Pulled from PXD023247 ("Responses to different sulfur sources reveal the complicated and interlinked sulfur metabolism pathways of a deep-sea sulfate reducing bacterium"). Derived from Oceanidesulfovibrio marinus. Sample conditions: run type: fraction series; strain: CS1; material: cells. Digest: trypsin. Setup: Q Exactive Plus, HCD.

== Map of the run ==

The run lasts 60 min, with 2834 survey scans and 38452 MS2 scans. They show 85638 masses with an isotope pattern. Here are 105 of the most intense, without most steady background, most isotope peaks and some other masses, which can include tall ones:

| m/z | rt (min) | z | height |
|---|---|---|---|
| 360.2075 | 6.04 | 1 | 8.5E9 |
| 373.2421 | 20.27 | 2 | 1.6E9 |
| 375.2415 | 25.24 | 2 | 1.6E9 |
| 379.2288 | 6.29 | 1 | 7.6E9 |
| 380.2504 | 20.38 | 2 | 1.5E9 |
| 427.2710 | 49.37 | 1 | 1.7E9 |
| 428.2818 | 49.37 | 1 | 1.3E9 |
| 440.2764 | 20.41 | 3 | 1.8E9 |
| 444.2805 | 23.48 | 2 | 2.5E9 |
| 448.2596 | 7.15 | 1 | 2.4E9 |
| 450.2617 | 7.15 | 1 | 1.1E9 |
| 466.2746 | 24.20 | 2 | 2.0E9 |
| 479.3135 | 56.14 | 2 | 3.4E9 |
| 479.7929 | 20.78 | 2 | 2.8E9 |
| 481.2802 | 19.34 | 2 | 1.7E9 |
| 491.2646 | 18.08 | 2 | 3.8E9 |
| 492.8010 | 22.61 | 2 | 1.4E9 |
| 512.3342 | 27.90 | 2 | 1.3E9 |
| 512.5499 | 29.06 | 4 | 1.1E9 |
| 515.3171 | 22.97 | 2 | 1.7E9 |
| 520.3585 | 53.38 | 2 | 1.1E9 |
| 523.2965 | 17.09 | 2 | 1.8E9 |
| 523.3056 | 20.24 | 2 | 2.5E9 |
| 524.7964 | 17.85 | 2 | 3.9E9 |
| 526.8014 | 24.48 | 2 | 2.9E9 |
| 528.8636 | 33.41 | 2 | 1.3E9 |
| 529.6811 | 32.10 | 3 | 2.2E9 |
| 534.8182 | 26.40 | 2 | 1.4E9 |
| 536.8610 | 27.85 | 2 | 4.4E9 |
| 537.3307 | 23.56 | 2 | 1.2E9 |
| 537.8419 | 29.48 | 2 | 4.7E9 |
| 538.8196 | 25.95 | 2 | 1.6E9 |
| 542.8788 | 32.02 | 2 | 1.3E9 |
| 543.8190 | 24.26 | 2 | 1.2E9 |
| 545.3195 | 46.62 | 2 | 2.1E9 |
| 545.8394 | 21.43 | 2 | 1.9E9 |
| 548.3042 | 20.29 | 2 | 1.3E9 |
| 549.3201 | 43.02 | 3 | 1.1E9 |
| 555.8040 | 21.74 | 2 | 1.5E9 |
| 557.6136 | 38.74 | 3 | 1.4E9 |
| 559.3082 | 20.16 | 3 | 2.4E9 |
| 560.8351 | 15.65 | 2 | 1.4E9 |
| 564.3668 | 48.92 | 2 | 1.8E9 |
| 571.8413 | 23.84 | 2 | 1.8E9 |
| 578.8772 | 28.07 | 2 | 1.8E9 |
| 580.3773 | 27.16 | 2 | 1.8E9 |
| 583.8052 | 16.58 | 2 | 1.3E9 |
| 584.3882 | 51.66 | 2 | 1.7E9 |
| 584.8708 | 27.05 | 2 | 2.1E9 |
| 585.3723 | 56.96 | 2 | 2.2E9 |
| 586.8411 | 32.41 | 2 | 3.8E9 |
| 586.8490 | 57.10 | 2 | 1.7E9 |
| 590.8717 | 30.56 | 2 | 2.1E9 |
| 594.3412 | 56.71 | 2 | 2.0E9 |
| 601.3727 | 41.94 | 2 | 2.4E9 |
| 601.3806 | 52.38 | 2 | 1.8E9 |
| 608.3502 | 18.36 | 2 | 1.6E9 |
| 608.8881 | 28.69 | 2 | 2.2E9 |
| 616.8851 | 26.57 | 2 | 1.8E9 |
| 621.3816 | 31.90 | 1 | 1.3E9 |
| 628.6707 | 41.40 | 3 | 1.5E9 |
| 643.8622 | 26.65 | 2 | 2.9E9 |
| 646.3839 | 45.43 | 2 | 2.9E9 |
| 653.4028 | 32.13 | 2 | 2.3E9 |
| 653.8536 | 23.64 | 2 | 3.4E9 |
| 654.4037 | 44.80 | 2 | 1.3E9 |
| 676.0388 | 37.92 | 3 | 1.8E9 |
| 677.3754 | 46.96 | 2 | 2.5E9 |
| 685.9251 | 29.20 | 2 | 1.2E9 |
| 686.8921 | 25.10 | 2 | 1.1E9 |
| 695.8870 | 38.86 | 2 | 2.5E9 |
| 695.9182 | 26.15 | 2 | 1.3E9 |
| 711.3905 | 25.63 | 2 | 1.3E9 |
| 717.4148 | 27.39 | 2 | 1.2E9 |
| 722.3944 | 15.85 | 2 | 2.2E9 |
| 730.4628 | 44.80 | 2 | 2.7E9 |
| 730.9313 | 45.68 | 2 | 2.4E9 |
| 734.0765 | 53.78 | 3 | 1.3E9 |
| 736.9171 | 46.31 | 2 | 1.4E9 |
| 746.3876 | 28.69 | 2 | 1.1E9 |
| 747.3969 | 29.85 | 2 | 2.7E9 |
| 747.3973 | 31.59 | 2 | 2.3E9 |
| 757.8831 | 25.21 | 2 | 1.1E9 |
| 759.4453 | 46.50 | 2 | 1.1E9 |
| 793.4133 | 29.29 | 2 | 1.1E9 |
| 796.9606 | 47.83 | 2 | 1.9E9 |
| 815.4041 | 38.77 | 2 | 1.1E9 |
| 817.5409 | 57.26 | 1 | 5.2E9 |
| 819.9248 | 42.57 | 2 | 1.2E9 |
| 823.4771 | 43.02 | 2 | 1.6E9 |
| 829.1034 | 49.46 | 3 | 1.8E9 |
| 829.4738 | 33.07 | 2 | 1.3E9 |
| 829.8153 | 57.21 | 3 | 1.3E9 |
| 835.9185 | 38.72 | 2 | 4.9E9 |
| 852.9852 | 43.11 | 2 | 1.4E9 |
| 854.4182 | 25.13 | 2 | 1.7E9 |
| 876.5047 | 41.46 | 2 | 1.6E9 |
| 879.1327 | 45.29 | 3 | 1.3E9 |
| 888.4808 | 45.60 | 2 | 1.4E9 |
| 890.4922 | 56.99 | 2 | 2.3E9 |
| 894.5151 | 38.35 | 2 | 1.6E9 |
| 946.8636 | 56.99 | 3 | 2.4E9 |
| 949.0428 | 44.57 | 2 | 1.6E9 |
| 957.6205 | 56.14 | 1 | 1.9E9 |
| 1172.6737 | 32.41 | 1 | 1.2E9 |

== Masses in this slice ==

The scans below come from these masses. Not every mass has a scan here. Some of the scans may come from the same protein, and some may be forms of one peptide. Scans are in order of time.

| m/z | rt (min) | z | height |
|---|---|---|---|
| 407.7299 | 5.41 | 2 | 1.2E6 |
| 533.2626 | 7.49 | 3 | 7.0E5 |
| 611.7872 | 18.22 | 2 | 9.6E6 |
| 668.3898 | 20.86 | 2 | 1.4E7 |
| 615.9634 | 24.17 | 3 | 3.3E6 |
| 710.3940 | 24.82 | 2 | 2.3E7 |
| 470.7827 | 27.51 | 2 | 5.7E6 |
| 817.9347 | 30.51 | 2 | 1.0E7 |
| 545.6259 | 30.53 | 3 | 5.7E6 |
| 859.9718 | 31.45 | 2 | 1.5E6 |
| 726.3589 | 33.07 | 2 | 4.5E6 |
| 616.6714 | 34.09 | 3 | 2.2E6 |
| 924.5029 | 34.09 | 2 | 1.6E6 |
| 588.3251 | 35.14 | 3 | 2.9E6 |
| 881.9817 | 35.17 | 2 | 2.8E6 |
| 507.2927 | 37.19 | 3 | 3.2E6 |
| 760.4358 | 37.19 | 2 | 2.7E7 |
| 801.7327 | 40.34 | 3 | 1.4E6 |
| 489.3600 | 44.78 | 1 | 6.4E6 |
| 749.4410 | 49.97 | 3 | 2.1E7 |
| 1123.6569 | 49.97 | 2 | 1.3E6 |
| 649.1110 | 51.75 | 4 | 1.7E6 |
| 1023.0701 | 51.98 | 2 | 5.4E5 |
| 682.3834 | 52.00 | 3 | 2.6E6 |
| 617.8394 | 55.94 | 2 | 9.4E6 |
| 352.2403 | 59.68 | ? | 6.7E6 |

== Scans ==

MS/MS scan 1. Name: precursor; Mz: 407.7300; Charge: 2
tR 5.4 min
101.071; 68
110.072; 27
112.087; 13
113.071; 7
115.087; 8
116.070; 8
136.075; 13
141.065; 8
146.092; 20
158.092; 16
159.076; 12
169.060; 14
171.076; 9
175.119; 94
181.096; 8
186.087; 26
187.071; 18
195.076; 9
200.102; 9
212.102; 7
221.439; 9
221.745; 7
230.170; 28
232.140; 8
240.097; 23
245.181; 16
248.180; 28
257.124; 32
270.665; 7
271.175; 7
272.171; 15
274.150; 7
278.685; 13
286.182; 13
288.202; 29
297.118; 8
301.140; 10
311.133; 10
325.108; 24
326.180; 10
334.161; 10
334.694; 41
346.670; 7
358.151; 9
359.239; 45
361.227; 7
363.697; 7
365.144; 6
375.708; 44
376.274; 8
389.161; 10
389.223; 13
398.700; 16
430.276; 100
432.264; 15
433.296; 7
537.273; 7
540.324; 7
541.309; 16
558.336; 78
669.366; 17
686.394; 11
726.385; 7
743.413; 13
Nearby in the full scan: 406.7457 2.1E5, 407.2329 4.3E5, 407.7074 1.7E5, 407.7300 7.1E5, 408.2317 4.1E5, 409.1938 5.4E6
Best candidate: AGQQAALR
Probability correct: 0.99
Annotation:
ion	m/z
a2	101.071
immonium R-NH3	112.087
y1-NH3	158.092
y1	175.119
int. GQ	186.087
int. QA	200.102
b3-NH3	240.097
b3	257.124
y2-NH3	271.175
y2	288.202
y3	359.239
y7-NH3++	363.697
y4	430.276
y5-NH3	541.309
y5	558.336
y6-NH3	669.366
y6	686.394
y7-NH3	726.385
y7	743.413

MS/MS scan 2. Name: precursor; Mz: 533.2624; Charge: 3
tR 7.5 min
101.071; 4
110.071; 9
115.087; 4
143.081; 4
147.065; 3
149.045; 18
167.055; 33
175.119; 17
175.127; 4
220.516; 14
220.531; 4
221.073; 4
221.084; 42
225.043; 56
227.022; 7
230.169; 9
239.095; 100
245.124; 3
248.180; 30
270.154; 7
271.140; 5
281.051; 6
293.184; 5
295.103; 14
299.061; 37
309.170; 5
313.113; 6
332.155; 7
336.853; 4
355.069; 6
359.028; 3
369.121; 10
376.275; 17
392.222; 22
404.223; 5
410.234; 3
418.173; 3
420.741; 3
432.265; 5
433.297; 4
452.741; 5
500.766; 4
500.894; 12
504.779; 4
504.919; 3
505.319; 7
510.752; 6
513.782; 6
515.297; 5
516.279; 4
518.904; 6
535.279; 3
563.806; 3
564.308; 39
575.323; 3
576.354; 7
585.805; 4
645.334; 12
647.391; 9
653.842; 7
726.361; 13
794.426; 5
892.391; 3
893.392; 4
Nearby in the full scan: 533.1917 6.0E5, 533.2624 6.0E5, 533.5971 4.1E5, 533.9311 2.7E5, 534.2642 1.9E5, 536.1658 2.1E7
Best candidate: no confident match

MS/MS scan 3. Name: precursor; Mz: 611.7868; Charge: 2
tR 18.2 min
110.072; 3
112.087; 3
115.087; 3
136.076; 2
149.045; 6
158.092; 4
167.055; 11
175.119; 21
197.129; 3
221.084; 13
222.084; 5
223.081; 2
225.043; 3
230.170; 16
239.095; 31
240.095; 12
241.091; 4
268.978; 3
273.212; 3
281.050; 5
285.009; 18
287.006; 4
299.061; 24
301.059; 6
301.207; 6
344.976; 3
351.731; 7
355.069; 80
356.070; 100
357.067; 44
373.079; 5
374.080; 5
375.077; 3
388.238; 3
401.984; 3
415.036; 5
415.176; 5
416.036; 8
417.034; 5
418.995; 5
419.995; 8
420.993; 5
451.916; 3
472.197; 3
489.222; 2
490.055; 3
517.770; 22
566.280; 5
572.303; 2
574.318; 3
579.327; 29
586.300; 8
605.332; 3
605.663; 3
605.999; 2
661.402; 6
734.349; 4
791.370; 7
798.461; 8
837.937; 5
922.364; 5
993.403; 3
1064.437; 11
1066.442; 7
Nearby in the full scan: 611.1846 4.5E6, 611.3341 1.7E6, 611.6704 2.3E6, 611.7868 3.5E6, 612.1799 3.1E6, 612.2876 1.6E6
Best candidate: [TMT6plex]-ASWC[Carbamidomethyl]GPC[Carbamidomethyl]R
Probability correct: 0.80
Annotation:
ion	m/z
immonium R-NH3	112.087
y1-NH3	158.092
y1	175.119
intact tag	230.170
a1	273.212
b1	301.207
b2	388.238
y3-NH3	415.176
y4-NH3	472.197
y4	489.222
b3	574.318
b4	734.349
b5	791.370
y7	922.364

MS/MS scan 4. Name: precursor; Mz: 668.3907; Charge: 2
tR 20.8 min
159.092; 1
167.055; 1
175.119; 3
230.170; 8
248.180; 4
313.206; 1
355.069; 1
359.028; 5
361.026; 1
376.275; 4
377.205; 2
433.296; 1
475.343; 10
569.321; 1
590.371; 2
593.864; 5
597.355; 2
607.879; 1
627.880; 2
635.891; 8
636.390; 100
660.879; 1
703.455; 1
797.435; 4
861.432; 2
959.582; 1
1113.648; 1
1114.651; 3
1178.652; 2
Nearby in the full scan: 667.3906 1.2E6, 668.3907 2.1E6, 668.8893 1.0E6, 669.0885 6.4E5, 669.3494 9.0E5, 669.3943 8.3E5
Best candidate: [TMT6plex]-M[Oxidation]QQIDVK[TMT6plex]
Probability correct: 0.90
Annotation:
ion	m/z
intact tag	230.170
y1	376.275
b1	377.205
y2	475.343
b3-CH4SO	569.321
y3	590.371
parent-CH4SO++	636.390
y4	703.455
b5-CH4SO	797.435
b5	861.432

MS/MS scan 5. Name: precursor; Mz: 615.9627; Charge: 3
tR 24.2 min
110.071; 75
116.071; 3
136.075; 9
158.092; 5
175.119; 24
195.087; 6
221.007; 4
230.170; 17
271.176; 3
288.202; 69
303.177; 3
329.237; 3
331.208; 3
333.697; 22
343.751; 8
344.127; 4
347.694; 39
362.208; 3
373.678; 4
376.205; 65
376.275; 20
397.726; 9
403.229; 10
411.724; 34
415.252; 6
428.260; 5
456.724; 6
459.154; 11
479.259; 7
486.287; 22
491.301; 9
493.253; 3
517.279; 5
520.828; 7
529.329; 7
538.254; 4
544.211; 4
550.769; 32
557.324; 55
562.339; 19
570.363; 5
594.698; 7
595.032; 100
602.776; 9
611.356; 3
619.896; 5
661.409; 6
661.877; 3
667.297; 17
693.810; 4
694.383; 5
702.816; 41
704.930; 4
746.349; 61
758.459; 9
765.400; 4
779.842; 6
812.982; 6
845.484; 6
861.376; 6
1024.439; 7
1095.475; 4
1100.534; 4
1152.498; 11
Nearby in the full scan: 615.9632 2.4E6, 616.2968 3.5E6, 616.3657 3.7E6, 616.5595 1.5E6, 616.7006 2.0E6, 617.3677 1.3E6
Best candidate: [TMT6plex]-GQAAHGAYDPMDDLR
Probability correct: 0.99
Annotation:
ion	m/z
immonium H	110.071
immonium Y	136.075
y1-NH3	158.092
y1	175.119
int. HG	195.087
intact tag	230.170
y2-NH3	271.176
y2	288.202
int. DPM	344.127
b5++	347.694
y6++	373.678
b6++	376.205
y3	403.229
b7++	411.724
b2	415.252
int. DPMD	459.154
b3	486.287
b8++	493.253
a4	529.329
b9++	550.769
b4	557.324
b5	694.383
y6	746.349
b13++	779.842
y7	861.376
y8	1024.439
y9	1095.475
b9	1100.534
y10	1152.498

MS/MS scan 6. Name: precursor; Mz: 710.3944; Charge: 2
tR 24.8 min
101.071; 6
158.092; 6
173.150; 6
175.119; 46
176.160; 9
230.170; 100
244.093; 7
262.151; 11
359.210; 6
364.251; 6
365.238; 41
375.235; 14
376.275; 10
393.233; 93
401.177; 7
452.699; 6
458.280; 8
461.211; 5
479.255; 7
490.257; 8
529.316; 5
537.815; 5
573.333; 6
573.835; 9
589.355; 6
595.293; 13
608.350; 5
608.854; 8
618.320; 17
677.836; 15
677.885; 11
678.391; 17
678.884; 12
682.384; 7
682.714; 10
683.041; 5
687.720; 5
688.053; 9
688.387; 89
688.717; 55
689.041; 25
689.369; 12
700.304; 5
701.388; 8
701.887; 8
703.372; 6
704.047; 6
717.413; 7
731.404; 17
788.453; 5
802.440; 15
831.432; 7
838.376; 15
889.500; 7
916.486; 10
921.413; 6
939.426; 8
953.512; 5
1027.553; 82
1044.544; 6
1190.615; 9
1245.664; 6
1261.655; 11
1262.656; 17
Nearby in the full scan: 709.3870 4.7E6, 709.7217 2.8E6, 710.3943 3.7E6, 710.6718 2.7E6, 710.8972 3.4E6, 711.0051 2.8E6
Best candidate: [TMT6plex]-YPVQATINER
Probability correct: 0.99
Annotation:
ion	m/z
immonium Q	101.071
y1-NH3	158.092
y1	175.119
intact tag	230.170
a1	365.238
b1	393.233
y3-NH3	401.177
b3	589.355
parent-H2O++	701.388
parent-H2O++ isotope	701.887
y6	703.372
b4	717.413
b5	788.453
y7	831.432
b6	889.500
y9	1027.553
b9	1245.664

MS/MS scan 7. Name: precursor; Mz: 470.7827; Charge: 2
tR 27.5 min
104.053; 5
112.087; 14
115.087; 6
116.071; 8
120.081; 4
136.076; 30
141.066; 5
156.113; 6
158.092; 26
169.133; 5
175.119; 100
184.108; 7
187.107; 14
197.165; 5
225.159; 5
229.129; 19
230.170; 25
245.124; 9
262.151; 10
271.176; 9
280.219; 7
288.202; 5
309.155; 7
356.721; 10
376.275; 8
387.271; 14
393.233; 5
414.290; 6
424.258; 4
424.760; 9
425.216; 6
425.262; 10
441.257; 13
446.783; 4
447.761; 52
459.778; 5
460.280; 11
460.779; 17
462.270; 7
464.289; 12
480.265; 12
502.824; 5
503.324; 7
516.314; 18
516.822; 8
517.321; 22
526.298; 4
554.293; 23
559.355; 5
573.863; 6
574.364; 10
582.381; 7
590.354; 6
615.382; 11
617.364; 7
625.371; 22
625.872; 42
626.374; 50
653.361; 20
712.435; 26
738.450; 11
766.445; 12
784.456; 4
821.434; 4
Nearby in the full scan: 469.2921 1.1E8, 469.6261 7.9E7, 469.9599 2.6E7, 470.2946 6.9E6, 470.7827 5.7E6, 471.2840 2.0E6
Best candidate: no confident match

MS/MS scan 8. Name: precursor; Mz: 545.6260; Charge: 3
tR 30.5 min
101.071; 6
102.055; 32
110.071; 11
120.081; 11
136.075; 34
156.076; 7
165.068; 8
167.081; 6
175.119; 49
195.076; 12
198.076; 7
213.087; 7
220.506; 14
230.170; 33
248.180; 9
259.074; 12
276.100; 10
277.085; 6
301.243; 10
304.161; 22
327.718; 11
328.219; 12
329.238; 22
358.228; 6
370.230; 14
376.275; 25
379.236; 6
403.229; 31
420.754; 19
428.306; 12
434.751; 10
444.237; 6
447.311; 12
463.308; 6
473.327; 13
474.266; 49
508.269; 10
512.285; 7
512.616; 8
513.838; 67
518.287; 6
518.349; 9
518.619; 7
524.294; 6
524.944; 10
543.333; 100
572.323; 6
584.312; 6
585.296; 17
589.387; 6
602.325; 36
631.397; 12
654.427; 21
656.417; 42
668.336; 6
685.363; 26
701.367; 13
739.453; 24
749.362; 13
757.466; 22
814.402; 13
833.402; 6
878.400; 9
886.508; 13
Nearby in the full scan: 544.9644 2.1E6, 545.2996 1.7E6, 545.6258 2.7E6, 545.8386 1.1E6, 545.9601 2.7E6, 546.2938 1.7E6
Best candidate: [TMT6plex]-VVDLTEM[Oxidation]QAVER
Probability correct: 0.99
Annotation:
ion	m/z
immonium Q	101.071
immonium E	102.055
y1	175.119
intact tag	230.170
int. EM[Oxidation]-H2O	259.074
int. M[Oxidation]Q	276.100
int. EM[Oxidation]	277.085
a1	301.243
y2	304.161
b1	329.238
y3	403.229
b2	428.306
y4	474.266
parent-CH4SO+++	524.294
b3	543.333
y5-H2O	584.312
y5-NH3	585.296
y5	602.325
b4	656.417
y6-CH4SO	685.363
b5-H2O	739.453
y6	749.362
b5	757.466
y7-CH4SO	814.402
y7	878.400
b6	886.508

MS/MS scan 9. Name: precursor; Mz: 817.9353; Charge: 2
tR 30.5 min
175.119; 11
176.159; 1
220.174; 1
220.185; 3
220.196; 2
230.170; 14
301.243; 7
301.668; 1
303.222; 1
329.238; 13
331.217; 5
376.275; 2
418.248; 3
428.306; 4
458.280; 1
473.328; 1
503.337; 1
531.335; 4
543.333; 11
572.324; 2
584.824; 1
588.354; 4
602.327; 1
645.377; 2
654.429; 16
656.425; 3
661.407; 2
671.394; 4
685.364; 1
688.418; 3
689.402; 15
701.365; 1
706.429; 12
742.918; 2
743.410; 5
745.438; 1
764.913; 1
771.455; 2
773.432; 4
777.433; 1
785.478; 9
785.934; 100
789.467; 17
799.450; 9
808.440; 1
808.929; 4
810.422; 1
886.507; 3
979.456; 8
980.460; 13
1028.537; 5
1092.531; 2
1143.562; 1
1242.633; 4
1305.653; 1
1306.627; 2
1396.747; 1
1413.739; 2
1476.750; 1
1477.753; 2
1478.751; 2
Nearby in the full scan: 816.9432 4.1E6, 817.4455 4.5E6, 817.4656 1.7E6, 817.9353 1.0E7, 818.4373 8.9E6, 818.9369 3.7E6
Same neutral mass as scan 8, in a different charge state and at about the same time. Recurring here: scan 8's b1, b2, b3, b6, y1 and y5.
Best candidate: [TMT6plex]-VVDLTEM[Oxidation]QAVER
Probability correct: 0.99
Annotation:
ion	m/z
y1	175.119
intact tag	230.170
a1	301.243
b1	329.238
b2	428.306
b3	543.333
y5	602.327
y6-CH4SO	685.364
parent-CH4SO++	785.934
parent-H2O++	808.929
b6	886.507
y8	979.456
y9-CH4SO	1028.537
y9	1092.531
y10-CH4SO	1143.562
y11-CH4SO	1242.633
y11	1306.627
b11-CH4SO	1396.747

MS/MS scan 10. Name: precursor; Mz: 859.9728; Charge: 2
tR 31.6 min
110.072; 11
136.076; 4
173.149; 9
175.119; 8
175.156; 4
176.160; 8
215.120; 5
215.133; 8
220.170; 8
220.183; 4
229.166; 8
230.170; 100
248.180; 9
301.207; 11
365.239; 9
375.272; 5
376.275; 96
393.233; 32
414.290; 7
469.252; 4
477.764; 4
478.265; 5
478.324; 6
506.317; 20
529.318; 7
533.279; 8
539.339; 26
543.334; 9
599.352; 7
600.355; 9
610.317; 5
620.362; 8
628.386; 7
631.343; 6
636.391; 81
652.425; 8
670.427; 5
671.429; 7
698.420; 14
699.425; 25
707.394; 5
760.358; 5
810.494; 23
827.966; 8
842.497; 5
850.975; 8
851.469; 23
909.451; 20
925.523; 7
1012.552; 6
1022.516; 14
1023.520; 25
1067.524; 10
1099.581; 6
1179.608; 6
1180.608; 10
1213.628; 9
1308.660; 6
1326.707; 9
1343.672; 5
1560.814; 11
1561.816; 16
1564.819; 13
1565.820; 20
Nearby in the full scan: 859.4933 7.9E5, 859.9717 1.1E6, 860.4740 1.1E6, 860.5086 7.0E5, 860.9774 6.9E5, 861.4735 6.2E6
Best candidate: [TMT6plex]-YINSSDSAIYK[TMT6plex]
Probability correct: 0.99
Annotation:
ion	m/z
immonium Y	136.076
intact tag	230.170
a1	365.239
y1	376.275
b1	393.233
a2	478.324
b2	506.317
y2	539.339
b3	620.362
y3	652.425
b4	707.394
y5	810.494
parent-H2O++	850.975
parent-NH3++	851.469
b6	909.451
y6	925.523
y7	1012.552
b8	1067.524
y8	1099.581
b9	1180.608
y9	1213.628
y10	1326.707
b10	1343.672

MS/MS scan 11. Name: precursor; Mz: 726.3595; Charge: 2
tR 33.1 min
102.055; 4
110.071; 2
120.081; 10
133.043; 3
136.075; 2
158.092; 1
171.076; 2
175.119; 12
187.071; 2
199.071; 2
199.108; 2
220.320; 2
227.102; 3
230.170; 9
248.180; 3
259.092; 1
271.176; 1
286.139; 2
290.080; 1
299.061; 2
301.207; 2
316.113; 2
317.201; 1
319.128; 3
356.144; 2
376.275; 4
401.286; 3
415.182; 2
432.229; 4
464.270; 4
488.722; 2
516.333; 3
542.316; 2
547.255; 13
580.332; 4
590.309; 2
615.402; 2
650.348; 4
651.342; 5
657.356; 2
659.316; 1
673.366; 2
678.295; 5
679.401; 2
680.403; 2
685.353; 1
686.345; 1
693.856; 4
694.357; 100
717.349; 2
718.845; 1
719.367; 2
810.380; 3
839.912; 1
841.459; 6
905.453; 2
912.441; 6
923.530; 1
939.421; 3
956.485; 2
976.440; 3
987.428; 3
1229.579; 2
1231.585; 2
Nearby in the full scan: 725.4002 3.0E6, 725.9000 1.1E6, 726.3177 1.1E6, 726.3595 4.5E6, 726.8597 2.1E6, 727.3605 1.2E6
Best candidate: [TMT6plex]-SDDMPM[Oxidation]ELLR
Probability correct: 0.98
Annotation:
ion	m/z
immonium E	102.055
y1-NH3	158.092
y1	175.119
intact tag	230.170
y2-NH3	271.176
b1	317.201
y3	401.286
b2	432.229
b3	547.255
b4	678.295
parent-CH4SO++	694.357
parent-H2O++	717.349
y7-CH4SO	841.459
y7	905.453
y8-CH4SO	956.485
b7-CH4SO	987.428

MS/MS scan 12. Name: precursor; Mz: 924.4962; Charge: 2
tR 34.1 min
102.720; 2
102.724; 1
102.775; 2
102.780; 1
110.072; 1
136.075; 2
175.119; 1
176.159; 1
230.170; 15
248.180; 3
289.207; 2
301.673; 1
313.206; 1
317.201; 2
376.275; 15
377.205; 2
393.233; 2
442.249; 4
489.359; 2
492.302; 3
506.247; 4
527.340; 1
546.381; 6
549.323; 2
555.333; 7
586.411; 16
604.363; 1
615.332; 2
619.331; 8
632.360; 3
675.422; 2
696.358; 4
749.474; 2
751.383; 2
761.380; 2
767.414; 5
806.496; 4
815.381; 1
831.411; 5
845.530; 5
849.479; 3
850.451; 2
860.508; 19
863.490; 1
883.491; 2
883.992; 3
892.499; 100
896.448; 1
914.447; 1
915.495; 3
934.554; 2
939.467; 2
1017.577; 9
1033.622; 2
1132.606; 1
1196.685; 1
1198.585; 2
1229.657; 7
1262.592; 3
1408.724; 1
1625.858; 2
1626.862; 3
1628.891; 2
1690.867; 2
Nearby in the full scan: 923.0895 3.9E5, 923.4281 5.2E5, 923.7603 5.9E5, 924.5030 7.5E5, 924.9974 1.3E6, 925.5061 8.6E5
Best candidate: [TMT6plex]-M[Oxidation]ELPN[Deamidated]GDAVEGIK[TMT6plex]
Probability correct: 0.99
Annotation:
ion	m/z
intact tag	230.170
y1	376.275
b1	377.205
b2-CH4SO	442.249
y2	489.359
b2	506.247
y3	546.381
b3-CH4SO	555.333
y10++	615.332
b3	619.331
y4	675.422
b5-CH4SO	767.414
b5	831.411
y6	845.530
parent-CH4SO++	892.499
parent-H2O++	915.495
b7-CH4SO	939.467
y8	1017.577
y9	1132.606
y10	1229.657

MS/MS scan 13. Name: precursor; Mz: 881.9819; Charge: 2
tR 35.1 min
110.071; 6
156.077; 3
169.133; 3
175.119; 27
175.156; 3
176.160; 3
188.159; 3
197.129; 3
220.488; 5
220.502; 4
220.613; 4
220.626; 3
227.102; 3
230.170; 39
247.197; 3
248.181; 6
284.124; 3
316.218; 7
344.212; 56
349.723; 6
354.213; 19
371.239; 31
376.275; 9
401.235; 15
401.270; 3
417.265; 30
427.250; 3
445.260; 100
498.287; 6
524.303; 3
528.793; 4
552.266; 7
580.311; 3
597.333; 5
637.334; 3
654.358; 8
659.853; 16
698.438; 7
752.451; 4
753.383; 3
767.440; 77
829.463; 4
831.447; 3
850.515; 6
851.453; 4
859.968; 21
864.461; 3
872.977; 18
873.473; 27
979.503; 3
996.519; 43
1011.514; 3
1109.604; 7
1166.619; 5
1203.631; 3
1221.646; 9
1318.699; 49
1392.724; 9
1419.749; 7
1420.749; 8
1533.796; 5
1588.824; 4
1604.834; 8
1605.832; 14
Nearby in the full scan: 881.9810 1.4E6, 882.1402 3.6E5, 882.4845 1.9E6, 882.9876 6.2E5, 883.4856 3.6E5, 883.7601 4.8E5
Best candidate: [TMT6plex]-NTPPIEDLGPEPVR
Probability correct: 0.99
Annotation:
ion	m/z
int. PV-CO	169.133
y1	175.119
int. PV	197.129
int. PE	227.102
intact tag	230.170
int. GPE	284.124
a1	316.218
b1	344.212
y3-NH3	354.213
y3	371.239
a2	417.265
b2-H2O	427.250
b2	445.260
b3-H2O	524.303
int. PPIED	552.266
y5-NH3	580.311
y5	597.333
y6-NH3	637.334
y6	654.358
y12++	659.853
b5	752.451
y7	767.440
b6-NH3	864.461
parent-H2O++	872.977
parent-NH3++	873.473
b7	996.519
y9	1011.514
b8	1109.604
b9	1166.619
y11-H2O	1203.631
y11	1221.646
y12	1318.699
b11	1392.724
y13	1419.749
y13 isotope	1420.749

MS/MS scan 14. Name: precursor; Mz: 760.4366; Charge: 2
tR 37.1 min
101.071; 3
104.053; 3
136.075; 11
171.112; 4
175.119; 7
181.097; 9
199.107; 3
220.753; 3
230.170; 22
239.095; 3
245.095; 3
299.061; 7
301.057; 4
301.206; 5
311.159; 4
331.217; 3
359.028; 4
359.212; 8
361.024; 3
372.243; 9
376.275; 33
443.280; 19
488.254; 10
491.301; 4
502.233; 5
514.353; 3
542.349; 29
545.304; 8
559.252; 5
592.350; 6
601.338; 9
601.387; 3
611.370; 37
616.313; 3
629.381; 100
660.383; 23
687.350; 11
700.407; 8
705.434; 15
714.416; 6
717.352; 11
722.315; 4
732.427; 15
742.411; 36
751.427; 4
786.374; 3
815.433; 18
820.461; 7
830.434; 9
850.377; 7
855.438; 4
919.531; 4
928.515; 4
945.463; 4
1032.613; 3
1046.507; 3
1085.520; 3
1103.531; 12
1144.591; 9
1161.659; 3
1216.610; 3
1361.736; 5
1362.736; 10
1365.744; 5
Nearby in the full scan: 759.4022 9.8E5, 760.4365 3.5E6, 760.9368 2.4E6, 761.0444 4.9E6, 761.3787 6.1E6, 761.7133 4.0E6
Best candidate: [TMT6plex]-EELVDITDK[TMT6plex]
Probability correct: 0.99
Annotation:
ion	m/z
intact tag	230.170
a1	331.217
b1	359.212
y1	376.275
b2	488.254
y2	491.301
y3	592.350
b3	601.338
b4	700.407
y4	705.434
parent-H2O++	751.427
b5	815.433
y5	820.461
y6	919.531
b6	928.515
y7	1032.613
b8	1144.591
y8	1161.659

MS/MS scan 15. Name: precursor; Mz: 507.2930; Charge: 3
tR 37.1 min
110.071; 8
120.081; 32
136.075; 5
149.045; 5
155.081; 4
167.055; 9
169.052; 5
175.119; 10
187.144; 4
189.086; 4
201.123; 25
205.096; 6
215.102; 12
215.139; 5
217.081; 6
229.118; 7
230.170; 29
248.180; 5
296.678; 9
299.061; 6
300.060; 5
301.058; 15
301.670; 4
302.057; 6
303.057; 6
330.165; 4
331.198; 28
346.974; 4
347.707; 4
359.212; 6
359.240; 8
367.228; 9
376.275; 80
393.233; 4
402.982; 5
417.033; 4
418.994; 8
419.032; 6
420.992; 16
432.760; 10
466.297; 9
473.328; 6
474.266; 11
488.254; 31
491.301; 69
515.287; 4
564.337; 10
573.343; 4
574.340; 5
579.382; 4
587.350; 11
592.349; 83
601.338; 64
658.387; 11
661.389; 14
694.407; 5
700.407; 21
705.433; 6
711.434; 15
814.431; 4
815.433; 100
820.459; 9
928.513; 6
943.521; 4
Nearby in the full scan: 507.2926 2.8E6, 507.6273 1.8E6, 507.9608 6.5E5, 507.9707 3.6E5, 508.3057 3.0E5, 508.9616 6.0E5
The same neutral mass as scan 14, in a different charge state and at about the same time. The peaks in common include scan 14's b4, b5, b6, y1, y2, y3, y4 and y5.
Best candidate: [TMT6plex]-EELVDITDK[TMT6plex]
Probability correct: 0.99
Annotation:
ion	m/z
int. IT-CO	187.144
int. TD-CO	189.086
int. DI-CO	201.123
int. VD	215.102
int. IT	215.139
int. TD	217.081
int. DI	229.118
intact tag	230.170
y3++	296.678
int. DIT	330.165
b1	359.212
y1	376.275
b2	488.254
y2	491.301
a3	573.343
y3-H2O	574.340
y3	592.349
b3	601.338
b4	700.407
y4	705.433
b5	815.433
y5	820.459
b6	928.513

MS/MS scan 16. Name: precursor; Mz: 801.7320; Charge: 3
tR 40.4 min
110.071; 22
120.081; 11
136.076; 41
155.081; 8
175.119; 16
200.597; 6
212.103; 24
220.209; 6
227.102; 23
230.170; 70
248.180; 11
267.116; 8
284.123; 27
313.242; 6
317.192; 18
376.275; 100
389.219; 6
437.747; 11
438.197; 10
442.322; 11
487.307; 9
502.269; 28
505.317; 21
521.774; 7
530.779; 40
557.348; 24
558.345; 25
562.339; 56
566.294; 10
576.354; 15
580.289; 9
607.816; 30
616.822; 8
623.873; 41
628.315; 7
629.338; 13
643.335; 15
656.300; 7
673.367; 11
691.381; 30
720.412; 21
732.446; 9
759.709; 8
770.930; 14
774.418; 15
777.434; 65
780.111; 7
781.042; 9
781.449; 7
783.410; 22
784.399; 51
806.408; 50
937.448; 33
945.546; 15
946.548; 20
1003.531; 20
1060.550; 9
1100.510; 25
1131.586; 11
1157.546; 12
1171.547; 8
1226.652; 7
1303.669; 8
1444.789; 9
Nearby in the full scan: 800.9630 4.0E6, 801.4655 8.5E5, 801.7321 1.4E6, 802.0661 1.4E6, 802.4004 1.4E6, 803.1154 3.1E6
Best candidate: [TMT6plex]-VIDYGPEGATAYMDEGEK[TMT6plex]
Probability correct: 0.99
Annotation:
ion	m/z
immonium Y	136.076
int. GP	155.081
int. PE	227.102
intact tag	230.170
int. GPE	284.123
y1	376.275
b2	442.322
y2-H2O	487.307
y2	505.317
b3	557.348
y3	562.339
y4-H2O	673.367
y4	691.381
b4	720.412
b5	777.434
y5	806.408
y6	937.448
b7	1003.531
b8	1060.550
y7	1100.510
b9	1131.586
y8	1171.547
b11	1303.669

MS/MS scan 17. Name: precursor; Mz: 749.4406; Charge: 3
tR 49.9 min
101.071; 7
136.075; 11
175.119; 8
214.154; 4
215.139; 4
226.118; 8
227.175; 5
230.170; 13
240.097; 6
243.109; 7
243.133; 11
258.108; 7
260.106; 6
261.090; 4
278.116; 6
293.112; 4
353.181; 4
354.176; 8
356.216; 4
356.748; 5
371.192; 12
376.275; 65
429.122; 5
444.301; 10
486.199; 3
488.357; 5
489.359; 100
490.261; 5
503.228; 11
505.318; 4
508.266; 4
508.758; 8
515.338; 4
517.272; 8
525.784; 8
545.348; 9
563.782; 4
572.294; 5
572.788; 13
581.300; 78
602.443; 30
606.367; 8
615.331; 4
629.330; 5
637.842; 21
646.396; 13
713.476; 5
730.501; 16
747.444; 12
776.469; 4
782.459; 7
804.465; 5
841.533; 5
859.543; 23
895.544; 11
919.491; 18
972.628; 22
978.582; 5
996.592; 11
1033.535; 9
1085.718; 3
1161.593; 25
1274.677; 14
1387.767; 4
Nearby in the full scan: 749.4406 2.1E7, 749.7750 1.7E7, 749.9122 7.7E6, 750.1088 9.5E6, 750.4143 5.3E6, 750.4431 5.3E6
Best candidate: [TMT6plex]-TITTTGDNQIIEQIIK[TMT6plex]
Probability correct: 0.99
Annotation:
ion	m/z
immonium Q	101.071
int. IT	215.139
int. II	227.175
intact tag	230.170
int. EQ-H2O	240.097
int. NQ	243.109
int. IE	243.133
int. EQ	258.108
int. IEQ-H2O	353.181
int. IIE	356.216
int. IEQ	371.192
y1	376.275
b2	444.301
y2	489.359
b3	545.348
y3	602.443
b4	646.396
y4-NH3	713.476
y4	730.501
b5	747.444
a6	776.469
b6	804.465
y5-H2O	841.533
y5	859.543
b7	919.491
y6	972.628
b8	1033.535
y7	1085.718
b9	1161.593
b10	1274.677
b11	1387.767

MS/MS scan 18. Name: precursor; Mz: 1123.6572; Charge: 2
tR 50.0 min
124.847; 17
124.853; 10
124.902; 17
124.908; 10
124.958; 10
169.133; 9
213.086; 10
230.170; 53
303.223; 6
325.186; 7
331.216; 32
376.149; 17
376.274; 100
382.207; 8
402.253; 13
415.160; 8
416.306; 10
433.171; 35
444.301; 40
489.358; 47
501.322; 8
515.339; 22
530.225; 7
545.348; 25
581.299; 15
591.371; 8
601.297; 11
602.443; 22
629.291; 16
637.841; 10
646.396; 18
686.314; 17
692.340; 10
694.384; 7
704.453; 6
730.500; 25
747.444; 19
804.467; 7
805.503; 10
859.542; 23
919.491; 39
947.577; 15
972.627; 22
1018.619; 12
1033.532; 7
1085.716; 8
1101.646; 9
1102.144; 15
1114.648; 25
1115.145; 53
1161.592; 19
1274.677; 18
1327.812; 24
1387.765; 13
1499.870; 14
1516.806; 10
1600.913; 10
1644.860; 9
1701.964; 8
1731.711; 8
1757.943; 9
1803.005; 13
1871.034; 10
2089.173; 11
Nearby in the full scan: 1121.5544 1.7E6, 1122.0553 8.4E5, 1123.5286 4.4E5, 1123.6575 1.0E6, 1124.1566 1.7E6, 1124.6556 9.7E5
The same neutral mass as scan 17, at another charge and at about the same time. The peaks in common include scan 17's b11, y1, y2, y3, y4, y5, y6 and y7.
Best candidate: [TMT6plex]-TITTTGDNQIIEQIIK[TMT6plex]
Probability correct: 0.99
Annotation:
ion	m/z
intact tag	230.170
a1	303.223
b1	331.216
y1	376.274
int. GDNQ	415.160
a2	416.306
b2	444.301
y2	489.358
b3	545.348
y3	602.443
b4	646.396
y4	730.500
b5	747.444
b6	804.467
y5	859.542
b7	919.491
y6	972.627
b8	1033.532
y7	1085.716
parent-H2O++	1114.648
parent-NH3++	1115.145
b9	1161.592
b10	1274.677
y9	1327.812
b11	1387.765
y11	1499.870
b12	1516.806
y12	1600.913
b13	1644.860
y13	1701.964
b14	1757.943
y14	1803.005
b15	1871.034

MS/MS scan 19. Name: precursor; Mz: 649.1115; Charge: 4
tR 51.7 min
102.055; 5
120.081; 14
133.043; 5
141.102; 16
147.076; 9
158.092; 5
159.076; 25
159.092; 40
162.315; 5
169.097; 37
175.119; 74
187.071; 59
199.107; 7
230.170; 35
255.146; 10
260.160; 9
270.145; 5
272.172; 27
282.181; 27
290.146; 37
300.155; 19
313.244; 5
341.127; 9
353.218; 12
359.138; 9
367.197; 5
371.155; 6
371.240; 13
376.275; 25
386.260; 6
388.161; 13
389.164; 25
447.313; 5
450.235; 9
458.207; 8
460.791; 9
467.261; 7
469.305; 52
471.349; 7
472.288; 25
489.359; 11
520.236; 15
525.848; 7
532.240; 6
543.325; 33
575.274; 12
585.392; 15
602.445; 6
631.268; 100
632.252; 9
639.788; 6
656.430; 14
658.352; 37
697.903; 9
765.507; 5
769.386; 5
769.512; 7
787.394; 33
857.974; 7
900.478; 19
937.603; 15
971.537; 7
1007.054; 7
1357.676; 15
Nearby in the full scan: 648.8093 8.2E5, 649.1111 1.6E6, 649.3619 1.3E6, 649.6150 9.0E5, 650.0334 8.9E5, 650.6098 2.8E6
Best candidate: [TMT6plex]-VVDLTEMQAVEREMMLIK[TMT6plex]
Probability correct: 0.40
Annotation:
ion	m/z
immonium E	102.055
intact tag	230.170
y1	376.275
y2-H2O	471.349
y2	489.359
b3	543.325
y3	602.445

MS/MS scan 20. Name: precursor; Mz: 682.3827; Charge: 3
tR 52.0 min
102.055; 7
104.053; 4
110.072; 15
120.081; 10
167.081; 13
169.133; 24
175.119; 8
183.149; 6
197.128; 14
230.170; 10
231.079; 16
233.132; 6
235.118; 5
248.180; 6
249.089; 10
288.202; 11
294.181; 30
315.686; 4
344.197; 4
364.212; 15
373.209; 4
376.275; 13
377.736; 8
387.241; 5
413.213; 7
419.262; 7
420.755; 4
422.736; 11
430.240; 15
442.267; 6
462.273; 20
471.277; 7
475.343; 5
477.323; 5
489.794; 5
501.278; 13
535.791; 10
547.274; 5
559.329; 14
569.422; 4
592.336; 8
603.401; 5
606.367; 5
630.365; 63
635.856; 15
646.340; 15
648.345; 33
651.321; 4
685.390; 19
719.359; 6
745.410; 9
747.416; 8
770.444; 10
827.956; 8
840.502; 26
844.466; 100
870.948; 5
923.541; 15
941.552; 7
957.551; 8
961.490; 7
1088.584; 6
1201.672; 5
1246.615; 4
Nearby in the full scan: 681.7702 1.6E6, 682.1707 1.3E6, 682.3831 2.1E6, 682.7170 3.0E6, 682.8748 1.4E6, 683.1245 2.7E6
Best candidate: [TMT6plex]-VTEAPLTM[Oxidation]LPVFAPSAR
Probability correct: 0.99
Annotation:
ion	m/z
immonium E	102.055
immonium M	104.053
immonium F	120.081
int. PV-CO	169.133
y1	175.119
int. PV	197.128
intact tag	230.170
int. TM[Oxidation]-H2O	231.079
int. TM[Oxidation]	249.089
int. PVF	344.197
y4-NH3	413.213
y8++	422.736
y4	430.240
y5	501.278
b3	559.329
b4	630.365
y6	648.345
y7	747.416
b6	840.502
y8	844.466
b7-H2O	923.541
b7	941.552
y9	957.551
b8	1088.584
b9	1201.672

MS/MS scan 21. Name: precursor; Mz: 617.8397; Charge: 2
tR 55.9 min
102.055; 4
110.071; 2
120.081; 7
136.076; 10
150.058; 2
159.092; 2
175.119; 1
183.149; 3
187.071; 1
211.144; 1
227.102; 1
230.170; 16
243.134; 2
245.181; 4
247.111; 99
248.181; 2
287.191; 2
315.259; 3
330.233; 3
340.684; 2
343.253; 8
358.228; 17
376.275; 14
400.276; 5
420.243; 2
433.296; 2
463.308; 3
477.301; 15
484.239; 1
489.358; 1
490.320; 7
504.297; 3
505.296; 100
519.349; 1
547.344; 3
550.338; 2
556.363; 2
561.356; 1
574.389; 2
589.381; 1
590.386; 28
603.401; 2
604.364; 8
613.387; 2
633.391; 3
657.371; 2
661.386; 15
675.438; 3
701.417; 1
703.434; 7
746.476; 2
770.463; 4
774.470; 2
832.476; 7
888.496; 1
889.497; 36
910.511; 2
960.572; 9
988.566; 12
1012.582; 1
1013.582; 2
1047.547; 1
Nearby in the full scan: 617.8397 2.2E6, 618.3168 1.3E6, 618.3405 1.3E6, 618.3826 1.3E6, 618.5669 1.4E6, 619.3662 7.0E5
Best candidate: [TMT6plex]-LFNVEGVPM
Probability correct: 0.99
Annotation:
ion	m/z
immonium E	102.055
immonium F	120.081
y1	150.058
intact tag	230.170
y2	247.111
a1	315.259
b1	343.253
b2	490.320
b3	604.364
a4	675.438
b4	703.434
b5	832.476
b6	889.497
a7	960.572
b7	988.566

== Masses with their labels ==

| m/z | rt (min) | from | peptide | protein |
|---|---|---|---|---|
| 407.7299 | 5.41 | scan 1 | AGQQAALR | dnaG |
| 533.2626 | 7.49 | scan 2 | unknown | - |
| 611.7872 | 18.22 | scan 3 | [TMT6plex]-ASWC[Carbamidomethyl]GPC[Carbamidomethyl]R (uncertain) | TlpA family protein disulfide reductase (A0A6P1ZIT4), if the peptide is right |
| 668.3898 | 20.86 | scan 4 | [TMT6plex]-M[Oxidation]QQIDVK[TMT6plex] | YjbQ family protein (A0A6P1ZEQ6) |
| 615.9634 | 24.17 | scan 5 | [TMT6plex]-GQAAHGAYDPMDDLR | dnaG |
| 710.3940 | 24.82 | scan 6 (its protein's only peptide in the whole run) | [TMT6plex]-YPVQATINER | Type I restriction enzyme HsdR N-terminal domain-containing protein (A0ABX6NHU2) (rests on one peptide) |
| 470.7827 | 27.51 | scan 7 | unknown | - |
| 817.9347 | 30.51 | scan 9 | [TMT6plex]-VVDLTEM[Oxidation]QAVER | ilvN |
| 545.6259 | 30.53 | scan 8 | [TMT6plex]-VVDLTEM[Oxidation]QAVER | ilvN |
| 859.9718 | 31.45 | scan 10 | [TMT6plex]-YINSSDSAIYK[TMT6plex] | dnaG |
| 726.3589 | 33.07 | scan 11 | [TMT6plex]-SDDMPM[Oxidation]ELLR | Uncharacterized protein (A0ABX6NFP7) |
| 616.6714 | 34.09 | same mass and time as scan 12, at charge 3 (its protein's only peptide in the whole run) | [TMT6plex]-M[Oxidation]ELPN[Deamidated]GDAVEGIK[TMT6plex] | SH3 domain-containing protein (A0A6P1ZQ38) (rests on one peptide) |
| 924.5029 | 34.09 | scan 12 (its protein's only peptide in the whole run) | [TMT6plex]-M[Oxidation]ELPN[Deamidated]GDAVEGIK[TMT6plex] | SH3 domain-containing protein (A0A6P1ZQ38) (rests on one peptide) |
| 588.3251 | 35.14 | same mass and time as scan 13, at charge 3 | [TMT6plex]-NTPPIEDLGPEPVR | Uncharacterized protein (A0ABX6NFP7) |
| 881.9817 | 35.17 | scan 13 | [TMT6plex]-NTPPIEDLGPEPVR | Uncharacterized protein (A0ABX6NFP7) |
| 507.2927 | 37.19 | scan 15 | [TMT6plex]-EELVDITDK[TMT6plex] | YjbQ family protein (A0A6P1ZEQ6) |
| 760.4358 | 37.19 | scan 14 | [TMT6plex]-EELVDITDK[TMT6plex] | YjbQ family protein (A0A6P1ZEQ6) |
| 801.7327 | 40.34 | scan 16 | [TMT6plex]-VIDYGPEGATAYMDEGEK[TMT6plex] | dnaG |
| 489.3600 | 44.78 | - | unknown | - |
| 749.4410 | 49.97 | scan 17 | [TMT6plex]-TITTTGDNQIIEQIIK[TMT6plex] | ilvN |
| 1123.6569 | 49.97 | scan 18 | [TMT6plex]-TITTTGDNQIIEQIIK[TMT6plex] | ilvN |
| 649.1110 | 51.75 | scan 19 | [TMT6plex]-VVDLTEMQAVEREMMLIK[TMT6plex] (only a guess) | ilvN, if the peptide is right |
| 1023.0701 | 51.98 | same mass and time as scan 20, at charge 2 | [TMT6plex]-VTEAPLTM[Oxidation]LPVFAPSAR | Uncharacterized protein (A0ABX6NFP7) |
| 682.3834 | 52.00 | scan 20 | [TMT6plex]-VTEAPLTM[Oxidation]LPVFAPSAR | Uncharacterized protein (A0ABX6NFP7) |
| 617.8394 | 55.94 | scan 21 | [TMT6plex]-LFNVEGVPM | TlpA family protein disulfide reductase (A0A6P1ZIT4) |
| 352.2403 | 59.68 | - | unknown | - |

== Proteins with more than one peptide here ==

- Scans 1, 5, 10 and 16: 4 peptides of DNA primase (dnaG, A0A6P1ZJV9). These scans cover residues 230-240, 313-320, 488-505 and 551-565 of its 579 residues.
- Scans 4, 14 and 15: 2 peptides of YjbQ family protein (DQK91_13945, A0A6P1ZEQ6). These scans cover residues 1-7 and 12-20 of its 132 residues.
- Scans 8, 9, 17 and 18: 2 peptides of Acetolactate synthase small subunit (ilvN, A0A6M4X4Z3). These scans cover residues 47-62 and 73-84 of its 161 residues. Scan 19 may belong here too.
- Scans 11, 13 and 20: 3 peptides of Uncharacterized protein (E8L03_05565, A0ABX6NFP7). These scans cover residues 83-106 and 185-201 of its 311 residues.